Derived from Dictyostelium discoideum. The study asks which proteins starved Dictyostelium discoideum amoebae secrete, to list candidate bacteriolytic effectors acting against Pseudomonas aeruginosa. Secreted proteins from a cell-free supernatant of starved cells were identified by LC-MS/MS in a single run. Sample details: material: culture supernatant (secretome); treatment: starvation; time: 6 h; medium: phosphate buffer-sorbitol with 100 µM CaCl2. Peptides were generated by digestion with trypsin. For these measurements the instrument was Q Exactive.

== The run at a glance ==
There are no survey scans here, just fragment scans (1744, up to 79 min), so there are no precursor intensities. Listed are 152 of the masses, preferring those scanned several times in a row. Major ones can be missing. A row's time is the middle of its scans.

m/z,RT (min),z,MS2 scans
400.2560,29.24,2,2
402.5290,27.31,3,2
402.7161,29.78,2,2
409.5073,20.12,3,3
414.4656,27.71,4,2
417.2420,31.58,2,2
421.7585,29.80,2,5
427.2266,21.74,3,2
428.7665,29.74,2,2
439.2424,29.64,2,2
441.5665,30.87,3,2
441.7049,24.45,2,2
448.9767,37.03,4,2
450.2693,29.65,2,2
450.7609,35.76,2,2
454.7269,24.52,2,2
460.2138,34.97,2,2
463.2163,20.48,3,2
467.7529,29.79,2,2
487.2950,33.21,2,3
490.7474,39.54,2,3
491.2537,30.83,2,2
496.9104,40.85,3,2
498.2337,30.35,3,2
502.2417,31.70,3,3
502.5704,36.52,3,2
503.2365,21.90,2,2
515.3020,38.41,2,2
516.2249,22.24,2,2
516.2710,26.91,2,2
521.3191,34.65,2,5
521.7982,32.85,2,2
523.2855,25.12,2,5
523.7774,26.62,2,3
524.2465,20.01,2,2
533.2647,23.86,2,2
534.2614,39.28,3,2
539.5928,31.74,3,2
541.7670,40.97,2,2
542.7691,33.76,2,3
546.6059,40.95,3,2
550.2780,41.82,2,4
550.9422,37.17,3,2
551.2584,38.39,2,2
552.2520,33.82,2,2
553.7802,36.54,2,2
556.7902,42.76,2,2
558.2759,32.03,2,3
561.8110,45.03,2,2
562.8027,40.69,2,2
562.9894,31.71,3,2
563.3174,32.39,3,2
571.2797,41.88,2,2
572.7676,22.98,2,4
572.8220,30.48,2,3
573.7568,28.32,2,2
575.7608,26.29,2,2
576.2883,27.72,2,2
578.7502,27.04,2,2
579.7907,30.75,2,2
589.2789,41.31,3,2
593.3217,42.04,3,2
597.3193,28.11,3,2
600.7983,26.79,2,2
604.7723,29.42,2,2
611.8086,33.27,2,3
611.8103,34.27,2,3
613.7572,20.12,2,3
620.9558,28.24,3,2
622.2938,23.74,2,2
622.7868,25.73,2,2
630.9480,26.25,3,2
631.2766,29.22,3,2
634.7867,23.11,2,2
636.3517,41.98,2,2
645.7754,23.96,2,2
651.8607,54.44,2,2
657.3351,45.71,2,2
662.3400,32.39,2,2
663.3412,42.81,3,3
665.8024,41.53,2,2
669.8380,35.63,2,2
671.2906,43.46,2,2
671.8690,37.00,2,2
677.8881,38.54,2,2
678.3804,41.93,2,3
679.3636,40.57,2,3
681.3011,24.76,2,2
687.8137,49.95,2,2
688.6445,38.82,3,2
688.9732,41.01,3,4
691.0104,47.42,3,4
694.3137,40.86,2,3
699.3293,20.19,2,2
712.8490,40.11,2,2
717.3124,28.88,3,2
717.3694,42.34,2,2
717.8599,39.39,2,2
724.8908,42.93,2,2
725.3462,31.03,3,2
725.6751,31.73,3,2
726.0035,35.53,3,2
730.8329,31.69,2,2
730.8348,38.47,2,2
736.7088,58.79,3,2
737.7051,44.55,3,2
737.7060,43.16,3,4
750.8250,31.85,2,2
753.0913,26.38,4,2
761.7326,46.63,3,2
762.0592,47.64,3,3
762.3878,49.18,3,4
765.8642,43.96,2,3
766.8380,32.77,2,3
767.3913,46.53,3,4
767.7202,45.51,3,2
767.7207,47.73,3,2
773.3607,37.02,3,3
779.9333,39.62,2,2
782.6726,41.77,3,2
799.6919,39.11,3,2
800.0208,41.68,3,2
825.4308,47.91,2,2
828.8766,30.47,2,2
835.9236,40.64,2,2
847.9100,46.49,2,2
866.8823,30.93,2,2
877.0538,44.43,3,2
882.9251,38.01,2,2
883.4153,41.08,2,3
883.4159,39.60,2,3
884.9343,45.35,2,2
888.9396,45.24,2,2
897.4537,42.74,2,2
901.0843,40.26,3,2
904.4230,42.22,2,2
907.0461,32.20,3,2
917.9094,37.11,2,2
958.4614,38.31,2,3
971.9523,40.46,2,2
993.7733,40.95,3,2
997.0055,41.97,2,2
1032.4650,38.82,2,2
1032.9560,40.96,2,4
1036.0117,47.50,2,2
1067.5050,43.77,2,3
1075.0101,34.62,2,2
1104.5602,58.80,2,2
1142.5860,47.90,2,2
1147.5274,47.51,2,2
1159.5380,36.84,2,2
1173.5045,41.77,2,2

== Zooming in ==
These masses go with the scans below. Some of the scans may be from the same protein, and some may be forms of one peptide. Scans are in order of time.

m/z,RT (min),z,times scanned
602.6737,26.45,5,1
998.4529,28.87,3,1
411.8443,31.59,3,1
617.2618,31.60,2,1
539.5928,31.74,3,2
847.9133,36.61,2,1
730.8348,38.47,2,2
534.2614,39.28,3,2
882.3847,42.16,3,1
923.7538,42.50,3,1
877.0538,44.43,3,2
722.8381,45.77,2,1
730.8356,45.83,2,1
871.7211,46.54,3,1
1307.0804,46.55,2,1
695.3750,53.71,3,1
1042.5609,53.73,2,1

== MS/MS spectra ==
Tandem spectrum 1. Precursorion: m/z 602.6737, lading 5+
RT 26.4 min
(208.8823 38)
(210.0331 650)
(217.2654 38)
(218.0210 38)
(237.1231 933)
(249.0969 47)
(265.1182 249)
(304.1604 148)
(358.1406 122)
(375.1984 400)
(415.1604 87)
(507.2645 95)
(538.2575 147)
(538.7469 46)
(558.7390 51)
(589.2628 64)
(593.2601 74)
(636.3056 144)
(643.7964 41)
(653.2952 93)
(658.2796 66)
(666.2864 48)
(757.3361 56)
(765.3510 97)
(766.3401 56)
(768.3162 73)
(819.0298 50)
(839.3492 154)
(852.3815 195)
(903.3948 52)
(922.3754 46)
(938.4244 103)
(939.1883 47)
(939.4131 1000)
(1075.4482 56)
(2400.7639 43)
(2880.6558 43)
Ions assigned: 304.1604 [y2 +ER]; 375.1984 [y3 +A]; 538.2575 [y4 +Y]; 653.2952 [y5 +D]; 768.3162 [y6 +D]; 839.3492 [y7 +A]; 938.4244 [y8 +V]; 593.2601 [y10-18(2+)]; 358.1406 [b3-18]; 415.1604 [b4-18]; 558.7390 [b10-18(2+)]; 643.7964 [b12-18(2+)]; 766.3401 [b15-18(2+)]
Best hit: EVM(+15.99)GIAQHHDAVSGTEQQHVADDYAER, 0.90
Protein: Lysosomal alpha-mannosidase (manA, P34098)
Further peaks fit a co-eluting peptide: TYSSEEFNAR (2+, m/z 602.27): 265.1182 [b2]; 507.2645 [y4]; 636.3056 [y5]; 765.3510 [y6]; 852.3815 [y7]; 939.4131 [y8]

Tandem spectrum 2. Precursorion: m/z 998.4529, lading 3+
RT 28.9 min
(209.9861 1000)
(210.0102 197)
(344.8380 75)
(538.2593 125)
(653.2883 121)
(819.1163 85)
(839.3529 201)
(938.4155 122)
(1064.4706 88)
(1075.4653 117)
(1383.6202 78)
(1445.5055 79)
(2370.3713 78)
Compared with scan 1, this peptide measures about 16.00 Da lighter. Shared peaks include scan 1's y4, y5, y7 and y8.
Ions assigned: 538.2593 [y4]; 653.2883 [y5 +D]; 839.3529 [y7 +AD]; 938.4155 [y8 +V]; 1075.4653 [y9 +H]; 1064.4706 [y19(2+)]
Best hit: EVMGIAQHHDAVSGTEQQHVADDYAER, 0.60
Protein: Lysosomal alpha-mannosidase (manA, P34098), if the peptide is right

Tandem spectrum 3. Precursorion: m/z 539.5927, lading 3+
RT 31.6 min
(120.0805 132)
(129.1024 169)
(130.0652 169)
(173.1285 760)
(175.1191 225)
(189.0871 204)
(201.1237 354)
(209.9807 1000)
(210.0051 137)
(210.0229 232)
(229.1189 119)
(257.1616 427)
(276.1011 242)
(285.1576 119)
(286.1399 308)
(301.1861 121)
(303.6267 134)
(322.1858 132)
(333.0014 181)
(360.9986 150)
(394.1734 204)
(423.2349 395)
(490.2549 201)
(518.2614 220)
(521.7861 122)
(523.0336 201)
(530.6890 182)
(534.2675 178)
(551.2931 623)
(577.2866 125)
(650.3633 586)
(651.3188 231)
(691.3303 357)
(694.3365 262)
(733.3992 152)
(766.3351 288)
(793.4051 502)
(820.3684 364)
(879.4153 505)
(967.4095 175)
Ions assigned: 175.1191 [y1 +R]; 322.1858 [y2 +F]; 423.2349 [y3 +T]; 551.2931 [y4 +Q]; 650.3633 [y5 +V]; 490.2549 [b3 +RFW]; 577.2866 [b4 +S]; 691.3303 [b5 +N]; 820.3684 [b6 +E]; 967.4095 [b7 +M(+15.99)]; 534.2675 [y4-17]; 733.3992 [y6-64]; 518.2614 [parent-64(3+)]; 120.0805 [imm(F)]
Best hit: RFWSNEM(+15.99)VQTFR, 0.99
Protein: Lysosomal alpha-mannosidase (manA, P34098)

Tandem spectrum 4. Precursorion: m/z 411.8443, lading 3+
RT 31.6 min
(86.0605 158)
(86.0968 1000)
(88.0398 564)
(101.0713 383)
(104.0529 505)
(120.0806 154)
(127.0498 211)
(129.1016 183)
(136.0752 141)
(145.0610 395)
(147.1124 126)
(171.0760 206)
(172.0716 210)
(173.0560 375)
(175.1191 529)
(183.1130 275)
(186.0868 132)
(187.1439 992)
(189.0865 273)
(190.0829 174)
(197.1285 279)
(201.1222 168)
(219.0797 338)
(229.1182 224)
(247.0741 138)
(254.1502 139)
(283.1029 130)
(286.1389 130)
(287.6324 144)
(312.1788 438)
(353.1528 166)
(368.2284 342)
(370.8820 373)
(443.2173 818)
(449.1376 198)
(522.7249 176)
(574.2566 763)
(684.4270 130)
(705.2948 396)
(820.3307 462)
Ions assigned: 175.1191 [y1 +R]; 312.1788 [y2 +H]; 443.2173 [y3 +M]; 574.2566 [y4 +M]; 287.6324 [y4(2+)]; 705.2948 [y5 +M]; 353.1528 [y5(2+)]; 820.3307 [y6 +D]; 173.0560 [b2 +DG]; 522.7249 [y8-17(2+)]; 283.1029 [b3-18]; 88.0398 [a1]; 145.0610 [a2]; 186.0868 [internal-GQ]; 201.1222 [internal-LD-28]; 219.0797 [internal-DM-28]; 229.1182 [internal-LD]; 247.0741 [internal-DM]; 86.0968 [imm(L/I)]; 101.0713 [imm(Q)]; 104.0529 [imm(M)]
Best hit: DGQLDMMMHR, 0.99
Protein: Lysosomal alpha-mannosidase (manA, P34098)

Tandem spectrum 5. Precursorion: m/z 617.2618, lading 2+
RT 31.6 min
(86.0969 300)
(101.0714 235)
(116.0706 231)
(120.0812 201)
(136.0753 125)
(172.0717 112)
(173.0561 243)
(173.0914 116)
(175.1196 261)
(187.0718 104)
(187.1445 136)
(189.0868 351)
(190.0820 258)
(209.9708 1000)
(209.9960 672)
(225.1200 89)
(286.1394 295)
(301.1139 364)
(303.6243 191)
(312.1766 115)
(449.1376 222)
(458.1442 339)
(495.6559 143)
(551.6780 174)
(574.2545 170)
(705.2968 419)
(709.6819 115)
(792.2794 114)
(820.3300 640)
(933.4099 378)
The same neutral mass as scan 4, at another charge and at about the same time. The peaks in common include scan 4's b2, y1, y2, y4, y5 and y6.
Ions assigned: 175.1196 [y1 +R]; 312.1766 [y2 +H]; 574.2545 [y4 +MM]; 705.2968 [y5 +M]; 820.3300 [y6 +D]; 933.4099 [y7 +L]; 173.0561 [b2 +DG]; 301.1139 [b3 +Q]; 86.0969 [imm(L/I)]; 101.0714 [imm(Q)]
Best hit: DGQLDMMMHR, 0.99
Protein: Lysosomal alpha-mannosidase (manA, P34098)

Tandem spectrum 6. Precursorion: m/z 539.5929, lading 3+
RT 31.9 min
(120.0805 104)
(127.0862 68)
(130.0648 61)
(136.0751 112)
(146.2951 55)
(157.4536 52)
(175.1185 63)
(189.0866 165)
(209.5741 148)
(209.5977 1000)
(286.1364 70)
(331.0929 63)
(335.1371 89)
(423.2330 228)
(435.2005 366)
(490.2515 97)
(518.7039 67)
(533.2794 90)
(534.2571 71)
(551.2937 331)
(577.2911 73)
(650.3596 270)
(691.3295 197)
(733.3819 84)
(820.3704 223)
Same precursor as scan 3 and at about the same time. Recurring here: scan 3's b3, b4, b5, b6, y1, y3, y4 and y5.
Ions assigned: 175.1185 [y1 +R]; 423.2330 [y3 +TF]; 551.2937 [y4 +Q]; 650.3596 [y5 +V]; 490.2515 [b3 +RFW]; 577.2911 [b4 +S]; 691.3295 [b5 +N]; 820.3704 [b6 +E]; 533.2794 [y4-18]; 120.0805 [imm(F)]
Best hit: RFWSNEM(+15.99)VQTFR, 0.99
Protein: Lysosomal alpha-mannosidase (manA, P34098)

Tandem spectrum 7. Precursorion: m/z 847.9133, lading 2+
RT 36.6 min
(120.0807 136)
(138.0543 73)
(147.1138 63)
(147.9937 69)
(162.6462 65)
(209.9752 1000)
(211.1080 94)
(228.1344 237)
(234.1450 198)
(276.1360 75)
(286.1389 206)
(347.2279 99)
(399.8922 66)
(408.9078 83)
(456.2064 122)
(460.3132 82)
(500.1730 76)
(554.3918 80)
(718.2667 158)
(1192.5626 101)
Ions assigned: 147.1138 [y1 +K]; 234.1450 [y2 +S]; 347.2279 [y3 +L]; 460.3132 [y4 +I]; 1192.5626 [y10]; 228.1344 [b2 +IN]; 211.1080 [b2-17]; 120.0807 [imm(F)]
Best hit: INFQTNNC(+57.02)DQILSK, 0.90
Protein: Uncharacterized protein (DDB_G0272726, Q86IK2)

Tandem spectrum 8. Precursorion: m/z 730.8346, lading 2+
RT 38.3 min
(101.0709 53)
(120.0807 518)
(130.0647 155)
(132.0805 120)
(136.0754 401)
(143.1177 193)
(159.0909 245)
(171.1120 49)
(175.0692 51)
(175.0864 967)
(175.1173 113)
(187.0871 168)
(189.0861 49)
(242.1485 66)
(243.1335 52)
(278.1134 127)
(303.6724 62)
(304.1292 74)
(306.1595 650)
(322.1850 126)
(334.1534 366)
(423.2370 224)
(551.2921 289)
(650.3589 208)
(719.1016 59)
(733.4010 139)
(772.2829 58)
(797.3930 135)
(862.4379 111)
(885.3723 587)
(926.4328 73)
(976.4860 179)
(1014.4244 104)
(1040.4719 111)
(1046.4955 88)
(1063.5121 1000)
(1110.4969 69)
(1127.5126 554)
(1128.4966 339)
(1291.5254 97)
Relative to scan 3, the neutral mass is about 156.10 Da lighter. Recurring here: scan 3's y1, y2, y3, y4 and y5. Shifted by that mass: scan 3's b3 to 334.1534 (b2 here).
Ions assigned: 175.1173 [y1 +R]; 322.1850 [y2 +F]; 423.2370 [y3 +T]; 551.2921 [y4 +Q]; 650.3589 [y5 +V]; 797.3930 [y6 +M(+15.99)]; 926.4328 [y7 +E]; 1040.4719 [y8 +N]; 1127.5126 [y9 +S]; 334.1534 [b2 +FW]; 862.4379 [y7-64]; 976.4860 [y8-64]; 1063.5121 [y9-64]; 1110.4969 [y9-17]; 306.1595 [a2]; 101.0709 [imm(Q)]; 120.0807 [imm(F)]; 159.0909 [imm(W)]
Best hit: FWSNEM(+15.99)VQTFR, 0.99
Protein: Lysosomal alpha-mannosidase (manA, P34098)

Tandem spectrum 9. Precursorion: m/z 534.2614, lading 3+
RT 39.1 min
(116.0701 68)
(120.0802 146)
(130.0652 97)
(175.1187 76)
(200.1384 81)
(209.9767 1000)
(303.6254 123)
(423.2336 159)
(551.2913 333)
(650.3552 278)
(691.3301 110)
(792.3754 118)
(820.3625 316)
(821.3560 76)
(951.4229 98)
Compared with scan 3, this peptide measures about 15.99 Da lighter. Shared peaks include that scan's b5, b6, y1, y3, y4 and y5. Shifted by that mass: scan 3's b7 to 951.4229.
Ions assigned: 175.1187 [y1 +R]; 423.2336 [y3 +TF]; 551.2913 [y4 +Q]; 650.3552 [y5 +V]; 691.3301 [b5]; 820.3625 [b6 +E]; 951.4229 [b7 +M]; 792.3754 [a6]; 120.0802 [imm(F)]
Best hit: RFWSNEMVQTFR, 0.99
Protein: Lysosomal alpha-mannosidase (manA, P34098)

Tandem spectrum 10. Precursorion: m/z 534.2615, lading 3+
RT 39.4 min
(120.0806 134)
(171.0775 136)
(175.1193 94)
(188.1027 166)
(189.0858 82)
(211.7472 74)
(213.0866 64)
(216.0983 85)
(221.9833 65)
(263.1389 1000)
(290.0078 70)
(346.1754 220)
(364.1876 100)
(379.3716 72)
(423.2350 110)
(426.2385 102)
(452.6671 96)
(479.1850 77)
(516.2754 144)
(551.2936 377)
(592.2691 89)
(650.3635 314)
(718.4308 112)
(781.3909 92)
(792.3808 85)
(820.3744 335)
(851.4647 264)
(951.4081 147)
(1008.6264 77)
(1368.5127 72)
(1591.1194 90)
Same precursor as scan 9 and at about the same time. Recurring here: that scan's b6, b7, y1, y3, y4 and y5.
Ions assigned: 175.1193 [y1 +R]; 423.2350 [y3 +TF]; 551.2936 [y4 +Q]; 650.3635 [y5 +V]; 820.3744 [b6]; 951.4081 [b7 +M]; 792.3808 [a6]; 120.0806 [imm(F)]
Best hit: RFWSNEMVQTFR, 0.99
Protein: Lysosomal alpha-mannosidase (manA, P34098)

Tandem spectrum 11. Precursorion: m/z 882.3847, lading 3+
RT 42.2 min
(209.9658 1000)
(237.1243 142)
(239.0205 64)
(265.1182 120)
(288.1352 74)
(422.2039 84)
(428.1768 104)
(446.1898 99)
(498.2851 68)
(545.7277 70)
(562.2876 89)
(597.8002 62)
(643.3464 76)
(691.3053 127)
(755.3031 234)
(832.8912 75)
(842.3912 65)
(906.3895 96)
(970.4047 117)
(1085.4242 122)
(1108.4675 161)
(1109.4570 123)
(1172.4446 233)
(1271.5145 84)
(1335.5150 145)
Ions assigned: 422.2039 [y3 +M(+15.99)QK]; 755.3031 [y6 +GM(+15.99)E]; 970.4047 [y8 +SQ]; 1085.4242 [y9 +D]; 1172.4446 [y10 +S]; 1335.5150 [y11 +Y]; 265.1182 [b2 +YT]; 691.3053 [y6-64]; 906.3895 [y8-64]; 1271.5145 [y11-64]; 562.2876 [b5-18]; 237.1243 [a2]; 446.1898 [internal-TDQT]
Best hit: YTTTLVTDQTWYSDSQGM(+15.99)EM(+15.99)QK, 0.90
Protein: Lysosomal alpha-mannosidase (manA, P34098)

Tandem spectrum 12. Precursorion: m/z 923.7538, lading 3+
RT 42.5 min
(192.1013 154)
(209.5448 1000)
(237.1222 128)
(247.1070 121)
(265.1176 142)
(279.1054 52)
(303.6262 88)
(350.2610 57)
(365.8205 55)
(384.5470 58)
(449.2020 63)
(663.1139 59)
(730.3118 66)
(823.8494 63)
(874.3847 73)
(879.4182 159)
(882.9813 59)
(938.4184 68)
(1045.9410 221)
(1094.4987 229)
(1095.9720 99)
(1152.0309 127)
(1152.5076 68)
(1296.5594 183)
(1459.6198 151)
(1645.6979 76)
Compared with scan 11, the neutral mass is about 124.11 Da heavier. Recurring here: scan 11's b2. Shifted by that mass: scan 11's y6 to 879.4182 (y7 here), y8 to 1094.4987 (y9 here), y10 to 1296.5594 (y11 here), y11 to 1459.6198 (y12 here).
Ions assigned: 879.4182 [y7]; 1094.4987 [y9 +SQ]; 1296.5594 [y11 +SD]; 1459.6198 [y12 +Y]; 730.3118 [y12(2+)]; 1645.6979 [y13 +W]; 1045.9410 [y17(2+)]; 265.1176 [b2 +YT]; 247.1070 [b2-18]; 449.2020 [b4-18]; 237.1222 [a2]
Best hit: YTTTLVTDQTWYSDSQGMEMQKR, 0.90
Protein: Lysosomal alpha-mannosidase (manA, P34098)

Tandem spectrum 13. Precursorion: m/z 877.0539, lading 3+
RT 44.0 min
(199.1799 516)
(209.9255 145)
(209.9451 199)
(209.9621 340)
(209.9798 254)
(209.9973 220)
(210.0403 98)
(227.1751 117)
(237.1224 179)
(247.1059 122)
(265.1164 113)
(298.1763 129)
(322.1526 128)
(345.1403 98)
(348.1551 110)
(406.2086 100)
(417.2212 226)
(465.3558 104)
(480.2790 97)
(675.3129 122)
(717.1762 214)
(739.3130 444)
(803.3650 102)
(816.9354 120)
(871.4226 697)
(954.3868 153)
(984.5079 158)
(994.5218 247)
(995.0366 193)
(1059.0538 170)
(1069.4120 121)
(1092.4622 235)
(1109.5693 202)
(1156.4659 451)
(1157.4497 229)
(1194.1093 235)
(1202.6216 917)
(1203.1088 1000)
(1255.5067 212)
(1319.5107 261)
Against scan 11, this peptide measures about 15.99 Da lighter. Recurring here: that scan's b2. Shifted by that mass: scan 11's y3 to 406.2086, y6 to 739.3130, y9 to 1069.4120, y10 to 1156.4659, y11 to 1319.5107.
Ions assigned: 406.2086 [y3 +MQK]; 739.3130 [y6 +GM(+15.99)E]; 954.3868 [y8 +SQ]; 1069.4120 [y9 +D]; 1156.4659 [y10 +S]; 1319.5107 [y11 +Y]; 265.1164 [b2 +YT]; 803.3650 [y7-64]; 247.1059 [b2-18]; 348.1551 [b3-18]; 237.1224 [a2]; 345.1403 [internal-TDQ]
Best hit: YTTTLVTDQTWYSDSQGM(+15.99)EMQK, 0.85; else YTTTLVTDQTWYSDSQGMEM(+15.99)QK, 0.05
Protein: Lysosomal alpha-mannosidase (manA, P34098)

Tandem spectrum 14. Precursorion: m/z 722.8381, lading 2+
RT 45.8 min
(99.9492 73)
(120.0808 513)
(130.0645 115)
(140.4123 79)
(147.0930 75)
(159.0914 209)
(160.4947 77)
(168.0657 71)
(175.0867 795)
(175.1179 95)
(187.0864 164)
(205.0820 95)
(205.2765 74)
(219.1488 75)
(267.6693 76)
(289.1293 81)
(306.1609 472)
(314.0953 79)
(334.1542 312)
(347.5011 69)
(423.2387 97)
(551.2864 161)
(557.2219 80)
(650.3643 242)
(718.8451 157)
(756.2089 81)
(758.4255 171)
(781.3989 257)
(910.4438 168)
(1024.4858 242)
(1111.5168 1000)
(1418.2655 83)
Against scan 8, this peptide measures about 15.99 Da lighter. The peaks in common include that scan's b2, y1, y3, y4 and y5. Moved by the same mass: that scan's y6 to 781.3989, y7 to 910.4438, y8 to 1024.4858, y9 to 1111.5168.
Ions assigned: 175.1179 [y1 +R]; 423.2387 [y3 +TF]; 551.2864 [y4 +Q]; 650.3643 [y5 +V]; 781.3989 [y6 +M]; 910.4438 [y7 +E]; 1024.4858 [y8 +N]; 1111.5168 [y9 +S]; 334.1542 [b2 +FW]; 306.1609 [a2]; 120.0808 [imm(F)]; 159.0914 [imm(W)]
Best hit: FWSNEMVQTFR, 0.99
Protein: Lysosomal alpha-mannosidase (manA, P34098)

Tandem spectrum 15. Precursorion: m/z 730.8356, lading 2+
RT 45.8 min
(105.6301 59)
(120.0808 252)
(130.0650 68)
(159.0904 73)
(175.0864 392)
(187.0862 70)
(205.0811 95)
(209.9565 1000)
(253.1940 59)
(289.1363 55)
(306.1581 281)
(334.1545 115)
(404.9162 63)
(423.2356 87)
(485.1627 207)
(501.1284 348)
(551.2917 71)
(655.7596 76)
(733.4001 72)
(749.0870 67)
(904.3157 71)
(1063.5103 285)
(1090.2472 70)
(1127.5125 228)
The same precursor as scan 8, but 8 min later. Shared peaks include scan 8's b2, y3, y4 and y9.
Ions assigned: 423.2356 [y3 +TFR]; 551.2917 [y4 +Q]; 1127.5125 [y9]; 334.1545 [b2 +FW]; 733.4001 [y6-64]; 1063.5103 [y9-64]; 306.1581 [a2]; 120.0808 [imm(F)]; 159.0904 [imm(W)]
Best hit: FWSNEM(+15.99)VQTFR, 0.90
Protein: Lysosomal alpha-mannosidase (manA, P34098)

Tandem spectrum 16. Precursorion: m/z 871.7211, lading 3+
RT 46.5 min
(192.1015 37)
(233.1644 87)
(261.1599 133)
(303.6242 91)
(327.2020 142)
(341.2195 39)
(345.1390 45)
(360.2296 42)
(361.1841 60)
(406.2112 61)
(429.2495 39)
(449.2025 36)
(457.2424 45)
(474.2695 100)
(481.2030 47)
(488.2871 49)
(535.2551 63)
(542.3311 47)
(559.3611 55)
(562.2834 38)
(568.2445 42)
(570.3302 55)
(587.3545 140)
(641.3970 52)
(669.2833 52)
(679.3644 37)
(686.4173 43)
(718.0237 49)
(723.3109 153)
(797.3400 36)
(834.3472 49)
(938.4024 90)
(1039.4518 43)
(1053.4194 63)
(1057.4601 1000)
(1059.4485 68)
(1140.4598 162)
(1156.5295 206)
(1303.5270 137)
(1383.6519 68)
Compared with scan 13, this peptide measures about 16.00 Da lighter. Recurring here: scan 13's y3. Shifted by that mass: that scan's y6 to 723.3109, y8 to 938.4024, y9 to 1053.4194, y10 to 1140.4598, y11 to 1303.5270.
Ions assigned: 406.2112 [y3 +MQK]; 535.2551 [y4 +E]; 723.3109 [y6 +GM]; 938.4024 [y8 +SQ]; 1053.4194 [y9 +D]; 1140.4598 [y10 +S]; 1303.5270 [y11 +Y]; 679.3644 [b6]; 834.3472 [y7-17]; 449.2025 [b4-18]; 562.2834 [b5-18]; 345.1390 [internal-TDQ]
Best hit: YTTTLVTDQTWYSDSQGMEMQK, 0.90
Protein: Lysosomal alpha-mannosidase (manA, P34098)
Further peaks fit a co-eluting peptide: LFVNLVPYQTSSC(+57.02)SK (2+, m/z 871.94): 261.1599 [b2]; 360.2296 [b3]; 474.2695 [b4]; 481.2030 [y4]; 587.3545 [b5]; 669.2833 [y6]; 686.4173 [b6]; 797.3400 [y7]; 1057.4601 [y9]; 1156.5295 [y10]; 1383.6519 [y12]

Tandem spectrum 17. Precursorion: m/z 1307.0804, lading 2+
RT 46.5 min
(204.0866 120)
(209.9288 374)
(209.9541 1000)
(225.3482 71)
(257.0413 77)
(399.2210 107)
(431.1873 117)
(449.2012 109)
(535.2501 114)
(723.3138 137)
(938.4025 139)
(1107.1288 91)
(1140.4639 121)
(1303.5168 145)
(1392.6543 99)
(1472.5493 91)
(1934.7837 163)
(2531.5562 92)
Same neutral mass as scan 16, in a different charge state and at about the same time. Shared peaks include scan 16's y4, y6, y8, y10 and y11.
Ions assigned: 535.2501 [y4]; 723.3138 [y6 +GM]; 938.4025 [y8 +SQ]; 1140.4639 [y10 +SD]; 1303.5168 [y11 +Y]; 1934.7837 [y16]; 449.2012 [b4-18]
Best hit: YTTTLVTDQTWYSDSQGMEMQK, 0.90
Protein: Lysosomal alpha-mannosidase (manA, P34098)

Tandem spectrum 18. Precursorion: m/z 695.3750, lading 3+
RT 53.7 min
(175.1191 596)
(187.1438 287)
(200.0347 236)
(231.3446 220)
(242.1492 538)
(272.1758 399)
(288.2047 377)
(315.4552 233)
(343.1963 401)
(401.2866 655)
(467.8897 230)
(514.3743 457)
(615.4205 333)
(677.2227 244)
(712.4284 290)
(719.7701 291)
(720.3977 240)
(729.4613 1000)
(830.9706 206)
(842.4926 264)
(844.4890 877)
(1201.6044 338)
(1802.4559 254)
Ions assigned: 175.1191 [y1 +R]; 288.2047 [y2 +L]; 401.2866 [y3 +L]; 514.3743 [y4 +I]; 615.4205 [y5 +T]; 729.4613 [y6 +N]; 844.4890 [y7 +D]; 1201.6044 [y10 +DNQ]; 242.1492 [b2 +IQ]; 343.1963 [b3 +T]; 712.4284 [y6-17]
Best hit: IQTLQWLDNQDNTILLR, 0.99
Protein: Lysosomal alpha-mannosidase (manA, P34098)

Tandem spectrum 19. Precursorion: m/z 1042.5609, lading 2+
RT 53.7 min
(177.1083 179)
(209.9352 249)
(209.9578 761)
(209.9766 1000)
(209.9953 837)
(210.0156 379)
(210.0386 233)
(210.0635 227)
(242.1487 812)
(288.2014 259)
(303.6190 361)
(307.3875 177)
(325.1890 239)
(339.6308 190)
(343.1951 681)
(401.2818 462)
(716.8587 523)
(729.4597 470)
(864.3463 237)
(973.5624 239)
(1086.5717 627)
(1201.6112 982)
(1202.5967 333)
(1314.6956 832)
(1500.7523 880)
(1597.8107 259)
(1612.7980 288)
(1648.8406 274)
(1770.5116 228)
The same neutral mass as scan 18, at another charge and at about the same time. Shared peaks include scan 18's b2, b3, y2, y3, y6 and y10.
Ions assigned: 288.2014 [y2 +LR]; 401.2818 [y3 +L]; 729.4597 [y6 +NTI]; 1086.5717 [y9 +NQD]; 1201.6112 [y10 +D]; 1314.6956 [y11 +L]; 242.1487 [b2 +IQ]; 343.1951 [b3 +T]; 325.1890 [b3-18]
Best hit: IQTLQWLDNQDNTILLR, 0.99
Protein: Lysosomal alpha-mannosidase (manA, P34098)

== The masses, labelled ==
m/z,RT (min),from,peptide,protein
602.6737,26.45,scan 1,EVM(+15.99)GIAQHHDAVSGTEQQHVADDYAER,manA
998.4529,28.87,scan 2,EVMGIAQHHDAVSGTEQQHVADDYAER (uncertain),"manA, if the peptide is right"
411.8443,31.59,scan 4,DGQLDMMMHR,manA
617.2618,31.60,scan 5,DGQLDMMMHR,manA
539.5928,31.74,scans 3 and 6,RFWSNEM(+15.99)VQTFR,manA
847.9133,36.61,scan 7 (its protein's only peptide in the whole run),INFQTNNC(+57.02)DQILSK,Uncharacterized protein (Q86IK2) (rests on one peptide)
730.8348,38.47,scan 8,FWSNEM(+15.99)VQTFR,manA
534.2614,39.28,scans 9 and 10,RFWSNEMVQTFR,manA
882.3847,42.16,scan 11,YTTTLVTDQTWYSDSQGM(+15.99)EM(+15.99)QK,manA
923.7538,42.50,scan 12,YTTTLVTDQTWYSDSQGMEMQKR,manA
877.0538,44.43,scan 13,YTTTLVTDQTWYSDSQGM(+15.99)EMQK (site uncertain),manA
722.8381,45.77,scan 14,FWSNEMVQTFR,manA
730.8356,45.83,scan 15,FWSNEM(+15.99)VQTFR,manA
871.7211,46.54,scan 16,YTTTLVTDQTWYSDSQGMEMQK,manA
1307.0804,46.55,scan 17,YTTTLVTDQTWYSDSQGMEMQK,manA
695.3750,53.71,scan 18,IQTLQWLDNQDNTILLR,manA
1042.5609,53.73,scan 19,IQTLQWLDNQDNTILLR,manA

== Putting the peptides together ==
- Scans 1, 3, 4, 5, 6, 8, 9, 10, 11, 12, 13, 14, 15, 16, 17, 18 and 19: 7 peptides of Lysosomal alpha-mannosidase (manA, P34098). These scans cover residues 412-438, 687-698, 729-751, 804-813 and 900-916 of its 1010 residues. Scan 2 may belong here too.